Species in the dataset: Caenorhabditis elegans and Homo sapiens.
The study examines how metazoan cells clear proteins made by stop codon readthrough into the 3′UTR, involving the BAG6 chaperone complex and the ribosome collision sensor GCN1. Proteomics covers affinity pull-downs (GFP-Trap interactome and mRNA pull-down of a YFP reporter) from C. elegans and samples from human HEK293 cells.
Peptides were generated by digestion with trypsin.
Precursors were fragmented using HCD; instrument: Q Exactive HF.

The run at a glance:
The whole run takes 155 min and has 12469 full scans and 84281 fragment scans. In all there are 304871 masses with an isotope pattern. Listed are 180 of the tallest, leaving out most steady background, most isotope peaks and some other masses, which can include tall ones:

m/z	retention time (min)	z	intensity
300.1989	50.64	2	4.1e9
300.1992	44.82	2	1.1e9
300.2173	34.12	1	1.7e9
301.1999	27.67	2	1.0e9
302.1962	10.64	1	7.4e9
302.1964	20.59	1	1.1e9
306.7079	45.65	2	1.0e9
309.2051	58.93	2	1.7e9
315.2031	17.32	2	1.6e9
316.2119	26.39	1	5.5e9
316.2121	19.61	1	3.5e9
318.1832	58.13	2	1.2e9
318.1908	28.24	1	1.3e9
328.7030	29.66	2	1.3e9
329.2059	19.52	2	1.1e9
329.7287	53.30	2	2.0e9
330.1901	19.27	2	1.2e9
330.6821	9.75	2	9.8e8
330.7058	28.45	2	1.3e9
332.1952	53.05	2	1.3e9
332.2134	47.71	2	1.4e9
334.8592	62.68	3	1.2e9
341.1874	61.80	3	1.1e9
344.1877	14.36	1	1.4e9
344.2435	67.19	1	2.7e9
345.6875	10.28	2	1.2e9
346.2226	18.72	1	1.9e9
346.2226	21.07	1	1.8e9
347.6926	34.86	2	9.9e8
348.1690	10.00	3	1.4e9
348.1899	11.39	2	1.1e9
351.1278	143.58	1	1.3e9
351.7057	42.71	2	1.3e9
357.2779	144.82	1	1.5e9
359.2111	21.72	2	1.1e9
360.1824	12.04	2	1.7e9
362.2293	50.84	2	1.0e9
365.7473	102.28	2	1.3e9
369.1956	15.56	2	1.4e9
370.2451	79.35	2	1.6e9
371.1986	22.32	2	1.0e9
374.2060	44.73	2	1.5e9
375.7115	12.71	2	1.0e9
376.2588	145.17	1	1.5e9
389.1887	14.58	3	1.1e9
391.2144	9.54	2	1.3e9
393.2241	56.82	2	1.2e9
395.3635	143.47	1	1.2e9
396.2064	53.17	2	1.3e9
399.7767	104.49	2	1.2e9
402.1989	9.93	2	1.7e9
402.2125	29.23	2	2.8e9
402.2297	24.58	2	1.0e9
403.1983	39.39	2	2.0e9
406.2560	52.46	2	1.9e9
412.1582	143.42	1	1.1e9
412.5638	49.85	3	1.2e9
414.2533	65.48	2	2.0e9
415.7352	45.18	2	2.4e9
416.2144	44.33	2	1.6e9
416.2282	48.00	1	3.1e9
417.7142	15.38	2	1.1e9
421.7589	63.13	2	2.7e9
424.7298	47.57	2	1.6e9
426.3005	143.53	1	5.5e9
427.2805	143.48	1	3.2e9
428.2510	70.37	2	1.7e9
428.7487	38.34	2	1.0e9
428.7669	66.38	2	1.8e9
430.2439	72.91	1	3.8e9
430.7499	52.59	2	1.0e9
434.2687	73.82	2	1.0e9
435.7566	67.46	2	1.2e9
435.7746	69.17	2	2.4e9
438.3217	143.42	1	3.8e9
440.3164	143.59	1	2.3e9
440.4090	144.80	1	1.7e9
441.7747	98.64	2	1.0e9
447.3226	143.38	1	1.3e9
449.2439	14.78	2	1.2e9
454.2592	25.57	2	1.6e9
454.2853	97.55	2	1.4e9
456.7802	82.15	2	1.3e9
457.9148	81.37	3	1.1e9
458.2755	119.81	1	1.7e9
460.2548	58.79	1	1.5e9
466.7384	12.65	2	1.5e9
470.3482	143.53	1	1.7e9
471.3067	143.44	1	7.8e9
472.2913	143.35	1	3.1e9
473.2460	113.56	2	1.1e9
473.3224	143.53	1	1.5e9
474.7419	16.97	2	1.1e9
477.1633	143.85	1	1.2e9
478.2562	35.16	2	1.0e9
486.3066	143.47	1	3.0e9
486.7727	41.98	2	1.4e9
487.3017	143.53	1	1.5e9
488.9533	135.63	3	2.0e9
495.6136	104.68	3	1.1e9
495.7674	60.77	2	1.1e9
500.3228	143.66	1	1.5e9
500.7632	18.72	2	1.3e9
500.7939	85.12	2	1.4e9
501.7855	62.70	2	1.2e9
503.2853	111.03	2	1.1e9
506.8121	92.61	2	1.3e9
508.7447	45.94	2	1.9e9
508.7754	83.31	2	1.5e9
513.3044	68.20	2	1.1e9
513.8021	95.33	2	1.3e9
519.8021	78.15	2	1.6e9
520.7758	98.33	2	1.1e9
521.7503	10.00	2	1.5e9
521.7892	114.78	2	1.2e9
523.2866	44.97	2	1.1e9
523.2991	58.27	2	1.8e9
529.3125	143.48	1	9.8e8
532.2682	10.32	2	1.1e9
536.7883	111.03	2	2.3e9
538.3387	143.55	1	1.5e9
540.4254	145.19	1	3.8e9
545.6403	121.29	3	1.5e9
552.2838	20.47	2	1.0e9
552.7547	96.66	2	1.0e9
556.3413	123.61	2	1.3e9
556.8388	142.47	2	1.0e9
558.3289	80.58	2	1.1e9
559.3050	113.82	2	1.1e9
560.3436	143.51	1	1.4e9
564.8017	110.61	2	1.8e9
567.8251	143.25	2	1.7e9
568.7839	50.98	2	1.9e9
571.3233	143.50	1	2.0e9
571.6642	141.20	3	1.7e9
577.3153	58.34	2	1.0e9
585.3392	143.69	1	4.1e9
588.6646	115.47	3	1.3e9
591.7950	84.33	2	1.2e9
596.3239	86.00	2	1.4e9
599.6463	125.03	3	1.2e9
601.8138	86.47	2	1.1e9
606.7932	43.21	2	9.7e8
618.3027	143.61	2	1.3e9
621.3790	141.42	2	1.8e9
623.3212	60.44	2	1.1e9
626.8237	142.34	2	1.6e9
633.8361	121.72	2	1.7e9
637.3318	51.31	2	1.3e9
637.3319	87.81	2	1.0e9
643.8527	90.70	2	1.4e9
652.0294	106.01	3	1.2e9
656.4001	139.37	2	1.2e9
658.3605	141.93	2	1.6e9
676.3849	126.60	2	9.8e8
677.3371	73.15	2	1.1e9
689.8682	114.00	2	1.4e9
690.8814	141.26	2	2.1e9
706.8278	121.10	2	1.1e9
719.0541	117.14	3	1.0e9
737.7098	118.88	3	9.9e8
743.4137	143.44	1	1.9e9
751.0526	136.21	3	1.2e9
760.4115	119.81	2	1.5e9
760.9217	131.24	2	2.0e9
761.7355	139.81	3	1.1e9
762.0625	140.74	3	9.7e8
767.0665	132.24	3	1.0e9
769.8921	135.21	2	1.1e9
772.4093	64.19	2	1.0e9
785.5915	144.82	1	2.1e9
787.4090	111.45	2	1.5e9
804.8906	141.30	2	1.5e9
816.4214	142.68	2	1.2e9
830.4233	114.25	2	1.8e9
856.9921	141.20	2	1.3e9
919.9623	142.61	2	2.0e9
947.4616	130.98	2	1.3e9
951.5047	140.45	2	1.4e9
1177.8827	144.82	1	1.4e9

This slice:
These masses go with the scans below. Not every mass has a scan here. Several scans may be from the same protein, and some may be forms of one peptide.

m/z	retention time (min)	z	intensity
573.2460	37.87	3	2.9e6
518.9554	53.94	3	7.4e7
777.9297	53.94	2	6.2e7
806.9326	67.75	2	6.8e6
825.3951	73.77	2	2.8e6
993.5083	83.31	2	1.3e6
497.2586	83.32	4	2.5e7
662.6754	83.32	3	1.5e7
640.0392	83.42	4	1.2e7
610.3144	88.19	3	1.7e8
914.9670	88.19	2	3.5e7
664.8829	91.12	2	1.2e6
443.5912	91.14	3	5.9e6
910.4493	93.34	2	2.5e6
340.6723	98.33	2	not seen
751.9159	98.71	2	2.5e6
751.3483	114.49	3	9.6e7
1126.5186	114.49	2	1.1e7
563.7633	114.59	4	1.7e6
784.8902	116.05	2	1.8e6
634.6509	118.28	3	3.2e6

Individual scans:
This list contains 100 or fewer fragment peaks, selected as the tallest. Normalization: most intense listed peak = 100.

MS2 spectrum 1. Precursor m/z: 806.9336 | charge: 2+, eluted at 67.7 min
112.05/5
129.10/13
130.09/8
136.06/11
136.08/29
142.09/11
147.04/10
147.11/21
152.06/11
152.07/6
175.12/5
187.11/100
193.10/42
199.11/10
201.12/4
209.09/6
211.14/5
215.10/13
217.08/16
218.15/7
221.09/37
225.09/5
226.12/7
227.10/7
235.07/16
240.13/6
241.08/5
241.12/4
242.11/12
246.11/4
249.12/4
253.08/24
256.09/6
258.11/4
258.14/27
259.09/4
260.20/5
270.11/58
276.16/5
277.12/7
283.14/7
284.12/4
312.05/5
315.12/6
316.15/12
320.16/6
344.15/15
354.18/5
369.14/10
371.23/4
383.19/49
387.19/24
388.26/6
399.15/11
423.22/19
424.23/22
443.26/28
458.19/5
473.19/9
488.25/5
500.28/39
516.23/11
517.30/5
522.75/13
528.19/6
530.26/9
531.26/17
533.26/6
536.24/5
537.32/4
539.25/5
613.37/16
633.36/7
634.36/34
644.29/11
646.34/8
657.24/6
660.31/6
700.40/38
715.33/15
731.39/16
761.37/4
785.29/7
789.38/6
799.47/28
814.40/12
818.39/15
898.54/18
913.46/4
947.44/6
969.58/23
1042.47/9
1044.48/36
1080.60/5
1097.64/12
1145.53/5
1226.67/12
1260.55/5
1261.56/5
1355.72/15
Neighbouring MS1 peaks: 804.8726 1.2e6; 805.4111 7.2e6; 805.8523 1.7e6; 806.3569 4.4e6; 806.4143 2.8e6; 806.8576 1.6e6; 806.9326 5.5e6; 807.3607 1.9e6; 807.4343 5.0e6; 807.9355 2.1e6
Ranked matches:
1. AK[Carboxymethyl]EEQAVVSLGPQAK [moderate, 75%]
2. another sequence or form [very weak, 25%]
Fragment annotation: [(129.10, "y1-H2O"), (130.09, "y1-NH3"), (147.11, "y1"), (201.12, "y2-NH3"), (218.15, "y2"), (240.13, "b2-H2O"), (241.12, "b2-NH3"), (258.14, "b2"), (283.14, "internal GPQ"), (354.18, "internal GPQA"), (387.19, "b3"), (443.26, "y4"), (458.19, "internal EEQA"), (500.28, "y5"), (516.23, "b4"), (613.37, "y6"), (644.29, "b5"), (700.40, "y7"), (715.33, "b6"), (799.47, "y8"), (814.40, "b7"), (898.54, "y9"), (913.46, "b8"), (969.58, "y10"), (1080.60, "y11-NH3"), (1097.64, "y11"), (1226.67, "y12"), (1355.72, "y13")]

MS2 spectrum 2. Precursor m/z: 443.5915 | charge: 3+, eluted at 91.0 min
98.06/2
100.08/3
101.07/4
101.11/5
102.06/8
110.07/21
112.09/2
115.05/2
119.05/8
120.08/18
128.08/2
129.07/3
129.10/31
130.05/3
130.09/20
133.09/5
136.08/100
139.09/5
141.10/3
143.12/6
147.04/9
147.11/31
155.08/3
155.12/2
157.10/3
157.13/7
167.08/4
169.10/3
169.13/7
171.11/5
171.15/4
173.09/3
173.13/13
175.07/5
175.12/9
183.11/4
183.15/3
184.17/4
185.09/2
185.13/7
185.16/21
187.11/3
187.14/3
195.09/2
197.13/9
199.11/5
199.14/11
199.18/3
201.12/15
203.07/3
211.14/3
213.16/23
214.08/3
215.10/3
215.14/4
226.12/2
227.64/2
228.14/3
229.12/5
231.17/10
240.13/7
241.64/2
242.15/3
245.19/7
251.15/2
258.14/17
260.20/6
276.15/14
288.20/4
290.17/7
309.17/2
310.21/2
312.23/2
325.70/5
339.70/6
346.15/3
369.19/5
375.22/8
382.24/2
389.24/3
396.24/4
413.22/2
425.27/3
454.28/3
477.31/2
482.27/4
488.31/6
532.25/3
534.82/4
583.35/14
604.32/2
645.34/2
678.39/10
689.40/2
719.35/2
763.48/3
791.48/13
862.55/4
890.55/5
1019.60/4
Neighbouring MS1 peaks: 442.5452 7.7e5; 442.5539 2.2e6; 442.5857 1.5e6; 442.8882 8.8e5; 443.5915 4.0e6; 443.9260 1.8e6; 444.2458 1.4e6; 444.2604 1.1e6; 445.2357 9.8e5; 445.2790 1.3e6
Ranked matches:
1. YPDRIPVIVEK [strong, 85%]
2. YPDRVPLIVEK [very weak, 10%]
Fragment annotation (top candidate): [(101.11, "K immonium"), (102.06, "E immonium"), (112.09, "R-NH3 immonium"), (129.10, "y1-H2O"), (130.09, "y1-NH3"), (136.08, "Y immonium"), (147.11, "y1"), (258.14, "y2-H2O"), (276.15, "y2"), (310.21, "internal IPV"), (312.23, "internal VIV"), (369.19, "internal PDR"), (375.22, "y3"), (389.24, "y10+++"), (477.31, "y8++"), (482.27, "internal PDRI"), (488.31, "y4"), (532.25, "b4"), (534.82, "y9++"), (583.35, "y10++"), (645.34, "b5"), (678.39, "internal PDRIPV")]

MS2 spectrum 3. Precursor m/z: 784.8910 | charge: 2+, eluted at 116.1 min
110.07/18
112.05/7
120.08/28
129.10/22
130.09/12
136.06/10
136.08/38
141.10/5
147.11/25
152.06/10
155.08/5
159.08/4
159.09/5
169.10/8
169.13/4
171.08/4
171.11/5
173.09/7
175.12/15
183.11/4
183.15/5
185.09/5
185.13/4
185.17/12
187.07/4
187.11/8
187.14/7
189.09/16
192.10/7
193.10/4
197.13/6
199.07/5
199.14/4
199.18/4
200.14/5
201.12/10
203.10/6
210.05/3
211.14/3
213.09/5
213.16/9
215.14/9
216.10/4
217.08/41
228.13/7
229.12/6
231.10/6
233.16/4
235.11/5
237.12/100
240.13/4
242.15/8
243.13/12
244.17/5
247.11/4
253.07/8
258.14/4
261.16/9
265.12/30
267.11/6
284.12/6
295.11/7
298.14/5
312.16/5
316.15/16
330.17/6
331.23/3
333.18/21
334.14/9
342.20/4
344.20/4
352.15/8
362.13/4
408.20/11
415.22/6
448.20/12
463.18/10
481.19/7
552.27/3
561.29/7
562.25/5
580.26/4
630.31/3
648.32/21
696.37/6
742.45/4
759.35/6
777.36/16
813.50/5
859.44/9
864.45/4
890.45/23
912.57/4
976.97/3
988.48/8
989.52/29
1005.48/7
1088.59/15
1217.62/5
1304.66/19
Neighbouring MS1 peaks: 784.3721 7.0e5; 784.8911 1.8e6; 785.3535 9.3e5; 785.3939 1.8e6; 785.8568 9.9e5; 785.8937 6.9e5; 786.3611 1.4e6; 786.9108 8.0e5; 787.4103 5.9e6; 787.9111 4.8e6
Ranked matches:
1. TYSEVVIESLDGEK [very strong, 99%]
Fragment annotation: [(129.10, "y1-H2O"), (130.09, "y1-NH3"), (136.08, "Y immonium"), (147.11, "y1"), (159.08, "internal GE-CO"), (183.11, "internal SL-H2O"), (185.17, "internal VI-CO"), (187.07, "internal GE"), (189.09, "internal SE-CO"), (199.07, "internal SE-H2O"), (199.14, "internal VV"), (201.12, "internal SL"), (213.16, "internal VI"), (215.14, "internal IE-CO"), (217.08, "internal SE"), (229.12, "internal EV"), (237.12, "a2"), (243.13, "internal IE"), (247.11, "b2-H2O"), (258.14, "y2-H2O"), (265.12, "b2"), (312.16, "internal IES-H2O"), (316.15, "y3-NH3"), (330.17, "internal IES"), (333.18, "y3"), (334.14, "b3-H2O"), (342.20, "internal VIE"), (352.15, "b3"), (415.22, "internal SEVV"), (448.20, "y4"), (463.18, "b4-H2O"), (481.19, "b4"), (552.27, "a5"), (561.29, "y5"), (562.25, "b5-H2O"), (580.26, "b5"), (630.31, "y6-H2O"), (648.32, "y6"), (759.35, "y7-H2O"), (777.36, "y7"), (890.45, "y8"), (989.52, "y9"), (1088.59, "y10"), (1217.62, "y11"), (1304.66, "y12")]

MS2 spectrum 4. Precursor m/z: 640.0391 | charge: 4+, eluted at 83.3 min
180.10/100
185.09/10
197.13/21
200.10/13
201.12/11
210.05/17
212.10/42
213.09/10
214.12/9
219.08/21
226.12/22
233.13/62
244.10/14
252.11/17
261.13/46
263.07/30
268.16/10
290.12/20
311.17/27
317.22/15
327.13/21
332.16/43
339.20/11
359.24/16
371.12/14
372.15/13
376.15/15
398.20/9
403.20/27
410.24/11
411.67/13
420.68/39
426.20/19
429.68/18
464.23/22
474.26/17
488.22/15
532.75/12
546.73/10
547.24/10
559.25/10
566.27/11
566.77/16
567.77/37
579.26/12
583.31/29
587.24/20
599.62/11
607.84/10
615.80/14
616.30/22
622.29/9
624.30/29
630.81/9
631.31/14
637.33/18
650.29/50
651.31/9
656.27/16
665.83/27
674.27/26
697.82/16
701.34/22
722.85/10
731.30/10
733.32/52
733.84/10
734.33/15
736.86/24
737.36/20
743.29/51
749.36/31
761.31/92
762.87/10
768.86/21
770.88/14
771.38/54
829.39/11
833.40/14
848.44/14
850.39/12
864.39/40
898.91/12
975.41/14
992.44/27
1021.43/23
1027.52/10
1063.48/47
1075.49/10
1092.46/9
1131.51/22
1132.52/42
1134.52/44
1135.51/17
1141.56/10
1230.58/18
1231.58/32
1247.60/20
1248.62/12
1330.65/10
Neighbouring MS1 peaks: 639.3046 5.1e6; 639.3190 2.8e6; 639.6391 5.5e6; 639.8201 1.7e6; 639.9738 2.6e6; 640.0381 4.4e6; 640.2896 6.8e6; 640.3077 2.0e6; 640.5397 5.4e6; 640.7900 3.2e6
Ranked matches:
1. ADRDESSPYAAM[Oxidation]LAAQDVADR[Deamidated]C[Carbamidomethyl]K [weak, 55%]
2. another sequence or form [weak, 45%]
Fragment annotation: [(290.12, "y2-NH3"), (332.16, "internal PYA"), (372.15, "b7-H2O++"), (403.20, "internal PYAA"), (420.68, "b8-H2O++"), (429.68, "b8++"), (464.23, "y3"), (488.22, "y8-NH3++"), (546.73, "b10++"), (547.24, "b10++ 13C"), (559.25, "y10-NH3++"), (567.77, "y10++"), (579.26, "y4"), (587.24, "b5"), (599.62, "y16+++"), (615.80, "y11-NH3++"), (624.30, "y11++"), (650.29, "y5"), (656.27, "b6-H2O"), (665.83, "y12-CH4SO++"), (674.27, "b6"), (697.82, "y12++"), (736.86, "y14-CH4SO++"), (743.29, "b7-H2O"), (749.36, "y6"), (761.31, "b7"), (768.86, "y14++"), (850.39, "y15++"), (864.39, "y7"), (898.91, "y16++"), (975.41, "y8-NH3"), (992.44, "y8"), (1021.43, "b9"), (1063.48, "y9"), (1092.46, "b10"), (1134.52, "y10"), (1230.58, "y11-NH3"), (1247.60, "y11")]

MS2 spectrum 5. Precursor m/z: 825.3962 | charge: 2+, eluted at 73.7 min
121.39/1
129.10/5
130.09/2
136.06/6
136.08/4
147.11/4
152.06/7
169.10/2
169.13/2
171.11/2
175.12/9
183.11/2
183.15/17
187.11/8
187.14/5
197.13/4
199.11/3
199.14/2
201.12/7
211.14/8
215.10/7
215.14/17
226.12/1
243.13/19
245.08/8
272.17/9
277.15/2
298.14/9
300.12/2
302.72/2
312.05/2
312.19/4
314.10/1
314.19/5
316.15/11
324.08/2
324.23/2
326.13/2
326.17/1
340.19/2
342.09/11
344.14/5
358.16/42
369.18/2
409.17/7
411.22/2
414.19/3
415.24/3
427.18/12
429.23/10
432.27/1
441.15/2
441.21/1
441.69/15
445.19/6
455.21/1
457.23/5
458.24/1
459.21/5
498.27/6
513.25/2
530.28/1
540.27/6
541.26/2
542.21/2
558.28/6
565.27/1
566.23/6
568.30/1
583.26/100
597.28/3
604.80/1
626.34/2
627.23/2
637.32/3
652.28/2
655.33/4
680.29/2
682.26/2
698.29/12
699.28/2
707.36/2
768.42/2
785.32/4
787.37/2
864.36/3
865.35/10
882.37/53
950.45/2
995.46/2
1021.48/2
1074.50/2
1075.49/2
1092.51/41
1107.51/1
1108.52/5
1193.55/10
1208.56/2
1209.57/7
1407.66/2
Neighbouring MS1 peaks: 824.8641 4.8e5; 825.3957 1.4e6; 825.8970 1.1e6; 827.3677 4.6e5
Ranked matches:
1. IEDVTPIPSDC[Trioxidation]TRR [strong, 90%]
Fragment annotation: [(171.11, "internal TP-CO"), (175.12, "y1"), (183.11, "internal VT-H2O"), (183.15, "internal PI-CO"), (187.11, "internal DV-CO"), (199.11, "internal TP"), (201.12, "internal VT"), (211.14, "internal PI"), (215.10, "internal DV"), (215.14, "a2"), (243.13, "b2"), (245.08, "internal ED"), (298.14, "internal DVT-H2O"), (300.12, "internal PSD"), (312.19, "internal TPI"), (314.19, "y2-NH3"), (316.15, "internal DVT"), (326.13, "internal EDV-H2O"), (344.14, "internal EDV"), (358.16, "b3"), (415.24, "y3-NH3"), (429.23, "a4"), (432.27, "y3"), (441.69, "y7++"), (445.19, "internal EDVT"), (457.23, "b4"), (530.28, "a5"), (540.27, "b5-H2O"), (558.28, "b5"), (566.23, "y4-NH3"), (583.26, "y4"), (597.28, "y10++"), (637.32, "b6-H2O"), (655.33, "b6"), (698.29, "y5"), (785.32, "y6"), (864.36, "y7-H2O"), (865.35, "y7-NH3"), (882.37, "y7"), (995.46, "y8"), (1074.50, "y9-H2O"), (1075.49, "y9-NH3"), (1092.51, "y9"), (1193.55, "y10"), (1407.66, "y12")]

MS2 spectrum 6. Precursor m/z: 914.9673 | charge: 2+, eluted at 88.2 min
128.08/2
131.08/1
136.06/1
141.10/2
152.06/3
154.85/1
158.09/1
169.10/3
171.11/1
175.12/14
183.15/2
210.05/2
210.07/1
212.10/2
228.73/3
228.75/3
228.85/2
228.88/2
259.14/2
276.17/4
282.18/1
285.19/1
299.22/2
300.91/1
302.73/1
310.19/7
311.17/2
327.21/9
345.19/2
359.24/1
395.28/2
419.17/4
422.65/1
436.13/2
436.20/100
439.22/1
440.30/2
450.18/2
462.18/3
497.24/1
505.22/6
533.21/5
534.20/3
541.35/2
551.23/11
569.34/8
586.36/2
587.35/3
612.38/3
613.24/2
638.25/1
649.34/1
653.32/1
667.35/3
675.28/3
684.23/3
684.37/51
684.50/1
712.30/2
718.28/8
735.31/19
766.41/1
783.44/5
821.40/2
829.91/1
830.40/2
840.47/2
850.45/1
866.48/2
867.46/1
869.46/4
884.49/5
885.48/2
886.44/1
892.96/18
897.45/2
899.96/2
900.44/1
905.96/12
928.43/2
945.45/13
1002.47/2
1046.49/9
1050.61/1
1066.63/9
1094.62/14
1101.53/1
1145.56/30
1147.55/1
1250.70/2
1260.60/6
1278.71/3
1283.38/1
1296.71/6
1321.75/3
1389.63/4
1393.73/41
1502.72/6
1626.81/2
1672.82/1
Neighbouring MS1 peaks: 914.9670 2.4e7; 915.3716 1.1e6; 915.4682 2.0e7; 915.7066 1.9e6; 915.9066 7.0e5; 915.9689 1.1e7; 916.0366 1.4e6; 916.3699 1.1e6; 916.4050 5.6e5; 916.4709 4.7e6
Ranked matches:
1. IGRIEDVTPIPSDC[Carbamidomethyl]TR [very strong, 99%]
Fragment annotation: [(158.09, "y1-NH3"), (171.11, "b2"), (175.12, "y1"), (259.14, "y2-NH3"), (276.17, "y2"), (299.22, "a3"), (310.19, "b3-NH3"), (327.21, "b3"), (419.17, "y3-NH3"), (436.20, "y3"), (440.30, "b4"), (533.21, "y4-H2O"), (534.20, "y4-NH3"), (541.35, "a5"), (551.23, "y4"), (569.34, "b5"), (638.25, "y5"), (667.35, "b6-NH3"), (684.37, "b6"), (718.28, "y6-NH3"), (735.31, "y6"), (766.41, "b7-NH3"), (783.44, "b7"), (821.40, "y14-NH3++"), (829.91, "y14++"), (830.40, "y14++ 13C"), (866.48, "b8-H2O"), (867.46, "b8-NH3"), (884.49, "b8"), (905.96, "precursor-H2O++"), (928.43, "y8-NH3"), (945.45, "y8"), (1046.49, "y9"), (1066.63, "a10"), (1094.62, "b10"), (1145.56, "y10"), (1250.70, "a12"), (1260.60, "y11"), (1278.71, "b12"), (1389.63, "y12"), (1393.73, "b13"), (1502.72, "y13")]

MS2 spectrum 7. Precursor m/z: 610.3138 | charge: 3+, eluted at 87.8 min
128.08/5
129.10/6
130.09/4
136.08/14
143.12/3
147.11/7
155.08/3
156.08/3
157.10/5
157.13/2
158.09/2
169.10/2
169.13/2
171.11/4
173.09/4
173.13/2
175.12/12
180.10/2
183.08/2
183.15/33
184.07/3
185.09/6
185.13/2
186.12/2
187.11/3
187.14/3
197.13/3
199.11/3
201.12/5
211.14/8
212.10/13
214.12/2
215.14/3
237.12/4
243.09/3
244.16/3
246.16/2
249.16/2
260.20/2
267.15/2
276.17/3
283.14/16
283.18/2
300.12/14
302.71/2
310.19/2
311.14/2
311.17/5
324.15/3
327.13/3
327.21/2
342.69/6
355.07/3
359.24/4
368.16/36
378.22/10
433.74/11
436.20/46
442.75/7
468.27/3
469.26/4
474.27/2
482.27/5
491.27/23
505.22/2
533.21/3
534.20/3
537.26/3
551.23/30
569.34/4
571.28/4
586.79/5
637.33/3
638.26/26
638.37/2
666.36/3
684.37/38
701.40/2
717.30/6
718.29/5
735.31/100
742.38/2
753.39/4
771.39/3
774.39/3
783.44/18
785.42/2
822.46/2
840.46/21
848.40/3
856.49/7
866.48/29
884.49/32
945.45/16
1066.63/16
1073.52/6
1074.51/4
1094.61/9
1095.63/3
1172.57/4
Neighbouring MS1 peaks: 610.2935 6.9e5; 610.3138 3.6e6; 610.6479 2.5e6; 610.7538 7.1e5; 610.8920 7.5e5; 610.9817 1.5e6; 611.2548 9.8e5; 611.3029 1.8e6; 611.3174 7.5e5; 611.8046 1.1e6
The same neutral mass as scan 6, at another charge and at about the same time. Recurring here: scan 6's b10, y1, y2, y3, y4, y5, y6 and y8.
Ranked matches:
1. IGRIEDVTPIPSDC[Carbamidomethyl]TR [very strong, 99%]
Fragment annotation: [(143.12, "a2"), (157.10, "internal PS-CO"), (158.09, "y1-NH3"), (171.11, "b2"), (173.13, "internal VT-CO"), (175.12, "y1"), (183.15, "internal PI-CO"), (185.09, "internal PS"), (199.11, "internal TP"), (201.12, "internal VT"), (211.14, "internal PI"), (276.17, "y2"), (300.12, "internal PSD"), (310.19, "b3-NH3"), (327.21, "b3"), (342.69, "b6++"), (368.16, "y6++"), (433.74, "b8-H2O++"), (436.20, "y3"), (442.75, "b8++"), (482.27, "b9-H2O++"), (491.27, "b9++"), (533.21, "y4-H2O"), (534.20, "y4-NH3"), (551.23, "y4"), (569.34, "b5"), (638.26, "y5"), (666.36, "b6-H2O"), (684.37, "b6"), (717.30, "y6-H2O"), (718.29, "y6-NH3"), (735.31, "y6"), (783.44, "b7"), (848.40, "y7"), (856.49, "a8"), (866.48, "b8-H2O"), (884.49, "b8"), (945.45, "y8"), (1066.63, "a10"), (1094.61, "b10")]

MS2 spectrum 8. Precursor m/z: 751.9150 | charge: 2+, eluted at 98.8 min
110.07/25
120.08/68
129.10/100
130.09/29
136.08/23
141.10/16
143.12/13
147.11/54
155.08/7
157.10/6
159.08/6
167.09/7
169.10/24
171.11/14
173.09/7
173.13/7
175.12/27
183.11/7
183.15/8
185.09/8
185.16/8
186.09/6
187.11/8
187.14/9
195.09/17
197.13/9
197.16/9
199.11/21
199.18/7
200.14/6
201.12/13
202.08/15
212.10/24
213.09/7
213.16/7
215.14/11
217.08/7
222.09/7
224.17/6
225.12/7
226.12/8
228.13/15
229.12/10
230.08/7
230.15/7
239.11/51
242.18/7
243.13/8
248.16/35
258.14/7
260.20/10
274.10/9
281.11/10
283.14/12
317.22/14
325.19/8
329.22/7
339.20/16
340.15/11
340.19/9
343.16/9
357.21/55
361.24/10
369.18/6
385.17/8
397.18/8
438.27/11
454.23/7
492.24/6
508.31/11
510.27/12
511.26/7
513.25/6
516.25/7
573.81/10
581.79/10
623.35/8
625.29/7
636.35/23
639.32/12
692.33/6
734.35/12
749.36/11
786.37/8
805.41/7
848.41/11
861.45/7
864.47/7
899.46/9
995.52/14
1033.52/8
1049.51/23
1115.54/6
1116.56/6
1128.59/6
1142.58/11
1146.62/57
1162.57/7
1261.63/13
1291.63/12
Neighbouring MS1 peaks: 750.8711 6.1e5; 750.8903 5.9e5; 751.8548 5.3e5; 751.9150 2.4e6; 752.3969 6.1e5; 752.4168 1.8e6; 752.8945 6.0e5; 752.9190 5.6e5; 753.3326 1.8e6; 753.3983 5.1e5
Ranked matches:
1. KLDPGQNIEFLTK [very strong, 99%]
Fragment annotation: [(120.08, "F immonium"), (129.10, "y1-H2O"), (130.09, "y1-NH3"), (147.11, "y1"), (224.17, "b2-H2O"), (230.15, "y2-H2O"), (242.18, "b2"), (248.16, "y2"), (283.14, "internal PGQ"), (329.22, "a3"), (339.20, "b3-H2O"), (340.19, "b3-NH3"), (357.21, "b3"), (361.24, "y3"), (508.31, "y4"), (573.81, "y10++"), (864.47, "y7"), (995.52, "b9"), (1128.59, "y10-H2O"), (1142.58, "b10"), (1146.62, "y10"), (1261.63, "y11")]

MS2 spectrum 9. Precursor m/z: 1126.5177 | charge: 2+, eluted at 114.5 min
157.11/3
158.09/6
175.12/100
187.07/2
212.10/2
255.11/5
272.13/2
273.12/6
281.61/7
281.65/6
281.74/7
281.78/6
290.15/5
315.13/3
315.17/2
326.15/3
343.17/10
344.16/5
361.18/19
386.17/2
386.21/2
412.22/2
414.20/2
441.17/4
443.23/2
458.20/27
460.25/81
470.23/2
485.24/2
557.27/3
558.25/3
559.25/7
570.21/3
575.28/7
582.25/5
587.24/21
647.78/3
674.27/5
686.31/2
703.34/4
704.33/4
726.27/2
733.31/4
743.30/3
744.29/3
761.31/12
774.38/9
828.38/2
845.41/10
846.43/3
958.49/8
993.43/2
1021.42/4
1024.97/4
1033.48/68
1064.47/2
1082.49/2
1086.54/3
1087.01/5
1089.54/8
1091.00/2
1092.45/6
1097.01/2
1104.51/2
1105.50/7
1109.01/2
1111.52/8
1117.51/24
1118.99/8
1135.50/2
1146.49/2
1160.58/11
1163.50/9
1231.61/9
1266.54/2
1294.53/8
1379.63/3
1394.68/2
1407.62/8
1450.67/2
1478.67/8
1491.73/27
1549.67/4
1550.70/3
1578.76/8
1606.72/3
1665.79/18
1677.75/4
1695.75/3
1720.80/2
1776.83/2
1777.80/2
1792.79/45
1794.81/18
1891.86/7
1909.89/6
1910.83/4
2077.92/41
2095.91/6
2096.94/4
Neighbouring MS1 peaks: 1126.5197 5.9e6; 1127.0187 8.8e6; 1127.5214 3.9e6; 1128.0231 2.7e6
Ranked matches:
1. ADRDESSPYAAMLAAQDVADR [very strong, 99%]
Fragment annotation: [(157.11, "y1-H2O"), (158.09, "y1-NH3"), (175.12, "y1"), (187.07, "b2"), (272.13, "y2-H2O"), (273.12, "y2-NH3"), (290.15, "y2"), (315.13, "internal AQD"), (315.17, "a3"), (326.15, "b3-NH3"), (343.17, "b3"), (344.16, "y3-NH3"), (361.18, "y3"), (386.17, "internal AAQD"), (414.20, "internal AQDV"), (441.17, "b4-NH3"), (443.23, "y4-NH3"), (458.20, "b4"), (460.25, "y4"), (557.27, "y5-H2O"), (558.25, "y5-NH3"), (559.25, "a5"), (570.21, "b5-NH3"), (575.28, "y5"), (582.25, "b11++"), (587.24, "b5"), (647.78, "b12++"), (674.27, "b6"), (686.31, "y6-NH3"), (703.34, "y6"), (733.31, "a7"), (743.30, "b7-H2O"), (744.29, "b7-NH3"), (761.31, "b7"), (774.38, "y7"), (828.38, "y8-NH3"), (845.41, "y8"), (958.49, "y9"), (993.43, "a9"), (1021.42, "b9"), (1024.97, "y19-NH3++"), (1033.48, "y19++"), (1082.49, "y20-NH3++"), (1089.54, "y10"), (1091.00, "y20++"), (1092.45, "b10"), (1117.51, "precursor-H2O++"), (1135.50, "a11"), (1160.58, "y11"), (1163.50, "b11"), (1231.61, "y12"), (1266.54, "a12"), (1294.53, "b12"), (1379.63, "a13"), (1394.68, "y13"), (1407.62, "b13"), (1450.67, "a14"), (1478.67, "b14"), (1491.73, "y14"), (1578.76, "y15"), (1665.79, "y16"), (1677.75, "b16"), (1776.83, "y17-H2O"), (1777.80, "y17-NH3"), (1792.79, "b17"), (1891.86, "b18"), (2077.92, "b20")]

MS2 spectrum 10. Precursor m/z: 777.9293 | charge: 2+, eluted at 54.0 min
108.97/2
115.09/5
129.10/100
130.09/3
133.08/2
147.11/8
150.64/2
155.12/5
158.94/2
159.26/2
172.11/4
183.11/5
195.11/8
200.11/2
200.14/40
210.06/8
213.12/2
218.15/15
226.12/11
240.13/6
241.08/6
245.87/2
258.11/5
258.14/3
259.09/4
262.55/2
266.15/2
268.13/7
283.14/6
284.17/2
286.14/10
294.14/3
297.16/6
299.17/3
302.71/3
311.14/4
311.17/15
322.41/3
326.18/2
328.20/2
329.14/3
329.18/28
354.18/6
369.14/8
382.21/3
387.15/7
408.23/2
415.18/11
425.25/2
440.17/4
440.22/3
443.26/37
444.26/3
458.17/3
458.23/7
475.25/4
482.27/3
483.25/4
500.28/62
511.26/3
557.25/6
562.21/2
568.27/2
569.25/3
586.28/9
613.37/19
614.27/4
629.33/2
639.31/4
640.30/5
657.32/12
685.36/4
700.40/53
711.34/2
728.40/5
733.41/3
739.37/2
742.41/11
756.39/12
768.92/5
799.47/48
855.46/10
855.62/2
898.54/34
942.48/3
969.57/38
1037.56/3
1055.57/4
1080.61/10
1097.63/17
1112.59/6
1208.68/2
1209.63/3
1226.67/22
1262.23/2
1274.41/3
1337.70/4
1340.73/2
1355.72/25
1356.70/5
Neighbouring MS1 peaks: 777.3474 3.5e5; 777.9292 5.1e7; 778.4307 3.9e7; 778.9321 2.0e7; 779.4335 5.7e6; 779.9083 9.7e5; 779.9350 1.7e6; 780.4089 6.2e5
Ranked matches:
1. AKEEQAVVSLGPQAK [very strong, 99%]
Fragment annotation: [(129.10, "y1-H2O"), (130.09, "y1-NH3"), (147.11, "y1"), (183.11, "b2-NH3"), (200.14, "b2"), (218.15, "y2"), (226.12, "internal PQ"), (240.13, "internal KE-H2O"), (241.08, "internal EE-H2O"), (258.11, "internal EQ"), (258.14, "internal KE"), (259.09, "internal EE"), (283.14, "internal GPQ"), (297.16, "internal PQA"), (299.17, "internal QAV"), (311.14, "internal EQA-H2O"), (311.17, "b3-H2O"), (328.20, "y3-H2O"), (329.14, "internal EQA"), (329.18, "b3"), (354.18, "internal GPQA"), (369.14, "internal EEQ-H2O"), (387.15, "internal EEQ"), (425.25, "y4-H2O"), (443.26, "y4"), (458.23, "b4"), (483.25, "y5-NH3"), (500.28, "y5"), (568.27, "b5-H2O"), (569.25, "b5-NH3"), (586.28, "b5"), (613.37, "y6"), (629.33, "a6"), (639.31, "b6-H2O"), (640.30, "b6-NH3"), (657.32, "b6"), (700.40, "y7"), (728.40, "a7"), (733.41, "y14-H2O++"), (739.37, "b7-NH3"), (742.41, "y14++"), (756.39, "b7"), (768.92, "precursor-H2O++"), (799.47, "y8"), (855.46, "b8"), (898.54, "y9"), (942.48, "b9"), (969.57, "y10"), (1037.56, "b10-H2O"), (1055.57, "b10"), (1080.61, "y11-NH3"), (1097.63, "y11"), (1112.59, "b11"), (1208.68, "y12-H2O"), (1226.67, "y12"), (1337.70, "b13"), (1355.72, "y13")]

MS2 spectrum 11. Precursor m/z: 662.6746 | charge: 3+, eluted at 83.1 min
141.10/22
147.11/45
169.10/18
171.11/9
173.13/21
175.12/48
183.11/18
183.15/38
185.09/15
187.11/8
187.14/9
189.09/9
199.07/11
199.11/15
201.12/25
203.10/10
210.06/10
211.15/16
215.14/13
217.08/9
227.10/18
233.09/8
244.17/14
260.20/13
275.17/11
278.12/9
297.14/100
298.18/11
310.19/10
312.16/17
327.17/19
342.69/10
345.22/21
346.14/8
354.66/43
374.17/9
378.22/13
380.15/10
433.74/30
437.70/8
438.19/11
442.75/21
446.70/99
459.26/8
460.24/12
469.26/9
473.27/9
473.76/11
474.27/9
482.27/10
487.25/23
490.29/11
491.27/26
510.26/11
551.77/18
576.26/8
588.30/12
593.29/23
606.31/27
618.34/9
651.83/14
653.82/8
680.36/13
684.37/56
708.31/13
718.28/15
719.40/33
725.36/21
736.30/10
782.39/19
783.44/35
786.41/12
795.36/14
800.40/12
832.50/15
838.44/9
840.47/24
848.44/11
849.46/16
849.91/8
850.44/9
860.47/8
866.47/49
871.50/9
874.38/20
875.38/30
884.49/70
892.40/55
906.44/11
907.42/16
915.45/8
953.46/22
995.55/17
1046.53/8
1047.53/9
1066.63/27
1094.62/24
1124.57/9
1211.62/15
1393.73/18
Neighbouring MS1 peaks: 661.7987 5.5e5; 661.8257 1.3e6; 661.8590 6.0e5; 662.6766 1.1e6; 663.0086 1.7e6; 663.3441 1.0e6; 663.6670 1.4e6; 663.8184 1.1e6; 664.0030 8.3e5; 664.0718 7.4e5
Against scan 6, this peptide measures about 157.08 Da heavier. Recurring here: that scan's b2, b6, b7, b8, b10, b13 and y1. Shifted by that mass: that scan's y3 to 593.29 (y4 here), y4 to 708.31 (y5 here), y6 to 892.40 (y7 here).
Ranked matches:
1. IGRIEDVTPIPSDC[Carbamidomethyl]TR[Deamidated]R [strong, 85%]
2. another sequence or form [very weak, 15%]
Fragment annotation: [(171.11, "b2"), (173.13, "internal VT-CO"), (175.12, "y1"), (183.11, "internal VT-H2O"), (183.15, "internal PI-CO"), (185.09, "internal PS"), (199.11, "internal TP"), (201.12, "internal VT"), (211.15, "internal PI"), (297.14, "y4++"), (298.18, "internal VTP"), (310.19, "b3-NH3"), (342.69, "b6++"), (346.14, "y5-NH3++"), (354.66, "y5++"), (433.74, "b8-H2O++"), (437.70, "y7-H2O++"), (438.19, "y7-NH3++"), (442.75, "b8++"), (446.70, "y7++"), (482.27, "b9-H2O++"), (491.27, "b9++"), (551.77, "y9++"), (576.26, "y4-NH3"), (593.29, "y4"), (651.83, "y11++"), (684.37, "b6"), (708.31, "y5"), (718.28, "internal PSDC[Carbamidomethyl]TR[Deamidated]"), (783.44, "b7"), (866.47, "b8-H2O"), (874.38, "y7-H2O"), (884.49, "b8"), (892.40, "y7"), (1066.63, "a10"), (1094.62, "b10"), (1393.73, "b13")]

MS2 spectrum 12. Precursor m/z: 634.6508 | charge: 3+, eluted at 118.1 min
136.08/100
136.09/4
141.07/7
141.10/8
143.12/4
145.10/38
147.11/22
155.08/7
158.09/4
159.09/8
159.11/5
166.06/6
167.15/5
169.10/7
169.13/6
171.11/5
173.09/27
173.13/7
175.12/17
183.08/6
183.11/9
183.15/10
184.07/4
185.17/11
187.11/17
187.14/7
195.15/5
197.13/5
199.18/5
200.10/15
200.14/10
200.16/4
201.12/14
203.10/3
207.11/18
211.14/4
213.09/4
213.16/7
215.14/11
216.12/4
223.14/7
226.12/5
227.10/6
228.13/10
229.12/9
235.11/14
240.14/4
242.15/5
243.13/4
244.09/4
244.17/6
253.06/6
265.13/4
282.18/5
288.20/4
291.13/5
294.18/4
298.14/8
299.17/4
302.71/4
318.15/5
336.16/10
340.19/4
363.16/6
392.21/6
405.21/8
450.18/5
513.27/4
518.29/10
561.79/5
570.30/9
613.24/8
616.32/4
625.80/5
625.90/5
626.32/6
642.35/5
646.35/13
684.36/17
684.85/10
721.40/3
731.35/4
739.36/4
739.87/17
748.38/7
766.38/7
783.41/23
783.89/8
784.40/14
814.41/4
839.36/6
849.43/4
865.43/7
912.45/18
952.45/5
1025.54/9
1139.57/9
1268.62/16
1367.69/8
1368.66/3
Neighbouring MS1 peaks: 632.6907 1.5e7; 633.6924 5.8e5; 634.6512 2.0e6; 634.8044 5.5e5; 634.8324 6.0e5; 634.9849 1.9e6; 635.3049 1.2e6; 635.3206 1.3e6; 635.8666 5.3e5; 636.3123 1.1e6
Ranked matches:
1. TAYAQVENLEHQLTER [very strong, 99%]
Fragment annotation: [(136.08, "Y immonium"), (145.10, "a2"), (155.08, "b2-H2O"), (158.09, "y1-NH3"), (173.09, "b2"), (175.12, "y1"), (187.14, "internal LT-CO"), (197.13, "internal LT-H2O"), (200.10, "internal AQ"), (200.14, "internal QV-CO"), (201.12, "internal VE-CO"), (207.11, "internal AY-CO"), (215.14, "internal LT"), (228.13, "internal QV"), (229.12, "internal VE"), (235.11, "internal AY"), (242.15, "internal QL"), (243.13, "internal LE"), (244.09, "internal EN"), (299.17, "internal AQV"), (318.15, "b3-H2O"), (336.16, "b3"), (363.16, "internal YAQ"), (392.21, "y6++"), (405.21, "y3"), (513.27, "y8++"), (518.29, "y4"), (561.79, "y9-NH3++"), (570.30, "y9++"), (616.32, "b6-H2O"), (625.80, "y10-H2O++"), (646.35, "y5"), (684.36, "y11++"), (739.36, "y12-H2O++"), (739.87, "y12-NH3++"), (748.38, "y12++"), (766.38, "y6-NH3"), (783.41, "y6"), (783.89, "y13++"), (865.43, "y14++"), (912.45, "y7"), (1025.54, "y8"), (1139.57, "y9"), (1268.62, "y10"), (1367.69, "y11")]

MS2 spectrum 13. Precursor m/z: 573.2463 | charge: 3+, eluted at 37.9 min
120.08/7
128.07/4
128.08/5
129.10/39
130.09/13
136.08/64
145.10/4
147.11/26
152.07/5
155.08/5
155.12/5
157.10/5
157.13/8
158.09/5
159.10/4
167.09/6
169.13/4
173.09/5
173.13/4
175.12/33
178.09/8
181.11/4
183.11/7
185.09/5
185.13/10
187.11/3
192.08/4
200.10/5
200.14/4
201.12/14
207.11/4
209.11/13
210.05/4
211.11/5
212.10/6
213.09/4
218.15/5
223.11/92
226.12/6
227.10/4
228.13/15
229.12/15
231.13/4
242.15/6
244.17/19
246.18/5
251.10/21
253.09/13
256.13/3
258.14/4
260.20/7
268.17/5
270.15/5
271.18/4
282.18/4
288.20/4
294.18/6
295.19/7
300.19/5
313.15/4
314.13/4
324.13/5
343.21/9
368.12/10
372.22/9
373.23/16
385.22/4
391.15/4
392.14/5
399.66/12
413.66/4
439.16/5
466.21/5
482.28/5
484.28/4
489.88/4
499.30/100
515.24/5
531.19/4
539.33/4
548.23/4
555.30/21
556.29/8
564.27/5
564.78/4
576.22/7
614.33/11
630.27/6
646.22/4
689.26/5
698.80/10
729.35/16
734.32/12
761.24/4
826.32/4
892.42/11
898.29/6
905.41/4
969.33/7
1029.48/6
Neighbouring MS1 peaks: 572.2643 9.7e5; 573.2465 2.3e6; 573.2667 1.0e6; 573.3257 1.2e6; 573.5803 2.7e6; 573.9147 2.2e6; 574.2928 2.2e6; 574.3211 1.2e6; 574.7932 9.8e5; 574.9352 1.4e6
Ranked matches:
1. SYAHDDHYDDPNLR [very strong, 99%]
Fragment annotation: [(136.08, "Y immonium"), (158.09, "y1-NH3"), (175.12, "y1"), (181.11, "internal AH-CO"), (185.09, "internal DP-CO"), (200.14, "internal NL-CO"), (209.11, "internal AH"), (212.10, "internal PN"), (213.09, "internal DP"), (223.11, "a2"), (228.13, "internal NL"), (251.10, "b2"), (253.09, "internal HD"), (271.18, "y2-NH3"), (288.20, "y2"), (324.13, "internal AHD"), (368.12, "internal HDD"), (385.22, "y3-NH3"), (413.66, "b7++"), (439.16, "internal AHDD"), (482.28, "y4-NH3"), (489.88, "y12+++"), (499.30, "y4"), (515.24, "y8++"), (531.19, "internal DDHY"), (614.33, "y5"), (630.27, "y10++"), (689.26, "b6"), (698.80, "y11++"), (729.35, "y6"), (734.32, "y12++"), (826.32, "b7"), (892.42, "y7"), (1029.48, "y8")]

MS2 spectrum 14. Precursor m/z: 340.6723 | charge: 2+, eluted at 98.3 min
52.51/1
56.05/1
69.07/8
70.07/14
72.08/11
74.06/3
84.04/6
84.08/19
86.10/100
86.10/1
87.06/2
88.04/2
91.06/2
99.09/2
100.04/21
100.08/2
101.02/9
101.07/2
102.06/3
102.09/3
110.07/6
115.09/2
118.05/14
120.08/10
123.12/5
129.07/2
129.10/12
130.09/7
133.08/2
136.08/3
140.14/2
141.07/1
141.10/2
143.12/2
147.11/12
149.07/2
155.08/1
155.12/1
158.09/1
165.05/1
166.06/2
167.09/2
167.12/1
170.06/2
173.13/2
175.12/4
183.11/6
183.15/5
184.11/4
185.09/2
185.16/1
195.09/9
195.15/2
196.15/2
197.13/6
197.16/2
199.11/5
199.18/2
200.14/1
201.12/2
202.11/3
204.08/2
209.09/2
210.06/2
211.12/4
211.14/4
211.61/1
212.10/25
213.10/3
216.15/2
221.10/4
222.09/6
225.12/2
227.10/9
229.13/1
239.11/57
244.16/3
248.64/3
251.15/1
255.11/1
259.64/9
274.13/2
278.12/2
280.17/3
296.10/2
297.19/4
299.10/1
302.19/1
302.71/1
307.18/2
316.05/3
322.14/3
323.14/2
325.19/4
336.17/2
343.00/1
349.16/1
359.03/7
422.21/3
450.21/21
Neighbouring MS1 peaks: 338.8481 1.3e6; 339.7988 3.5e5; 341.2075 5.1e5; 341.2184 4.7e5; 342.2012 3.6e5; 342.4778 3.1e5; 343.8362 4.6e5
Ranked matches: none found

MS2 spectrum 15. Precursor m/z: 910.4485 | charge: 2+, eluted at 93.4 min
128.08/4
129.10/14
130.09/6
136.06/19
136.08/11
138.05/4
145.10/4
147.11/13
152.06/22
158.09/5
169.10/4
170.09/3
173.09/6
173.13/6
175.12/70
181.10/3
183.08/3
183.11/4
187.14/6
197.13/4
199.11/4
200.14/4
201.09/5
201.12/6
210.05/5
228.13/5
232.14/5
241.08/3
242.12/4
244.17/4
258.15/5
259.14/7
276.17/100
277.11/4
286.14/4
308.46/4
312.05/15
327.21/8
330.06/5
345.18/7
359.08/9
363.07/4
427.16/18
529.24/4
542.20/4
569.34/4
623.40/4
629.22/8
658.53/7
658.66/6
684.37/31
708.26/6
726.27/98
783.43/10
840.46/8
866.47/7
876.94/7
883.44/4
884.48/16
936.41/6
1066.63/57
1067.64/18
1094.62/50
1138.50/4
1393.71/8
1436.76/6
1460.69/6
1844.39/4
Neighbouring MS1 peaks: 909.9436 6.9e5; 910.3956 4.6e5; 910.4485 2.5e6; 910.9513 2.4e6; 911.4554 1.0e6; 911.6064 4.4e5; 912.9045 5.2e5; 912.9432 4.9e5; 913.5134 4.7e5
Compared with scan 7, the neutral mass is about 9.04 Da lighter. The peaks in common include that scan's b3, b5, b6, b7, b8, b10, y1 and y2. Moved by the same mass: that scan's y3 to 427.16, y5 to 629.22, y6 to 726.27, y8 to 936.41.
Ranked matches:
1. IGRIEDVTPIPSDC[Trioxidation]TR [strong, 90%]
Fragment annotation: [(158.09, "y1-NH3"), (173.13, "internal VT-CO"), (175.12, "y1"), (181.10, "internal TP-H2O"), (183.11, "internal VT-H2O"), (199.11, "internal TP"), (201.12, "internal VT"), (259.14, "y2-NH3"), (276.17, "y2"), (327.21, "b3"), (427.16, "y3"), (569.34, "b5"), (629.22, "y5"), (684.37, "b6"), (708.26, "y6-H2O"), (726.27, "y6"), (783.43, "b7"), (866.47, "b8-H2O"), (884.48, "b8"), (936.41, "y8"), (1066.63, "a10"), (1094.62, "b10")]

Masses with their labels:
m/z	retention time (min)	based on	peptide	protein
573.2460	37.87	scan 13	SYAHDDHYDDPNLR	dnj-1
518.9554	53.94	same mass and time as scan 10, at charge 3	AKEEQAVVSLGPQAK	rps-14
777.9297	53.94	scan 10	AKEEQAVVSLGPQAK	rps-14
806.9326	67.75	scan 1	AK[Carboxymethyl]EEQAVVSLGPQAK (uncertain)	rps-14, if the peptide is right
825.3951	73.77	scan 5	IEDVTPIPSDC[Trioxidation]TRR	rps-14
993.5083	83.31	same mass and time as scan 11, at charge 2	IGRIEDVTPIPSDC[Carbamidomethyl]TR[Deamidated]R	rps-14
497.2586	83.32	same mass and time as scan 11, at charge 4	IGRIEDVTPIPSDC[Carbamidomethyl]TR[Deamidated]R	rps-14
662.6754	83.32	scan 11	IGRIEDVTPIPSDC[Carbamidomethyl]TR[Deamidated]R	rps-14
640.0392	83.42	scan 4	ADRDESSPYAAM[Oxidation]LAAQDVADR[Deamidated]C[Carbamidomethyl]K (uncertain)	rps-14, if the peptide is right
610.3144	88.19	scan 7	IGRIEDVTPIPSDC[Carbamidomethyl]TR	rps-14
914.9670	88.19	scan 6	IGRIEDVTPIPSDC[Carbamidomethyl]TR	rps-14
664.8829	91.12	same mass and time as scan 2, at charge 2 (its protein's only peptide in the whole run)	YPDRIPVIVEK	lgg-1 (rests on one peptide)
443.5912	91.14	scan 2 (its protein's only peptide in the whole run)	YPDRIPVIVEK	lgg-1 (rests on one peptide)
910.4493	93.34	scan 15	IGRIEDVTPIPSDC[Trioxidation]TR	rps-14
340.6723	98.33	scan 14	unknown	-
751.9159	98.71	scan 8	KLDPGQNIEFLTK	dnj-1
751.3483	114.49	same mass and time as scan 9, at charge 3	ADRDESSPYAAMLAAQDVADR	rps-14
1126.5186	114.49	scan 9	ADRDESSPYAAMLAAQDVADR	rps-14
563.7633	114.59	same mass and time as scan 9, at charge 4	ADRDESSPYAAMLAAQDVADR	rps-14
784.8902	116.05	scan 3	TYSEVVIESLDGEK	brap-2
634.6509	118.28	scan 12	TAYAQVENLEHQLTER	brap-2

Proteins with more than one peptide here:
- Scans 3 and 12: 2 peptides of BRCA1-associated protein homolog 2 (brap-2, Q95QN6). These scans cover residues 83-96 and 440-455 of its 590 residues.
- Scans 5, 6, 7, 9, 10, 11 and 15: 5 peptides of Small ribosomal subunit protein uS11 (rps-14, P48150). These scans cover residues 9-23, 65-85 and 127-143 of its 152 residues. Scans 1 and 4 may belong here too.
- Scans 8 and 13: 2 peptides of DnaJ homolog subfamily B member 1 (dnj-1, Q17438). These scans cover residues 38-50 and 75-88 of its 401 residues.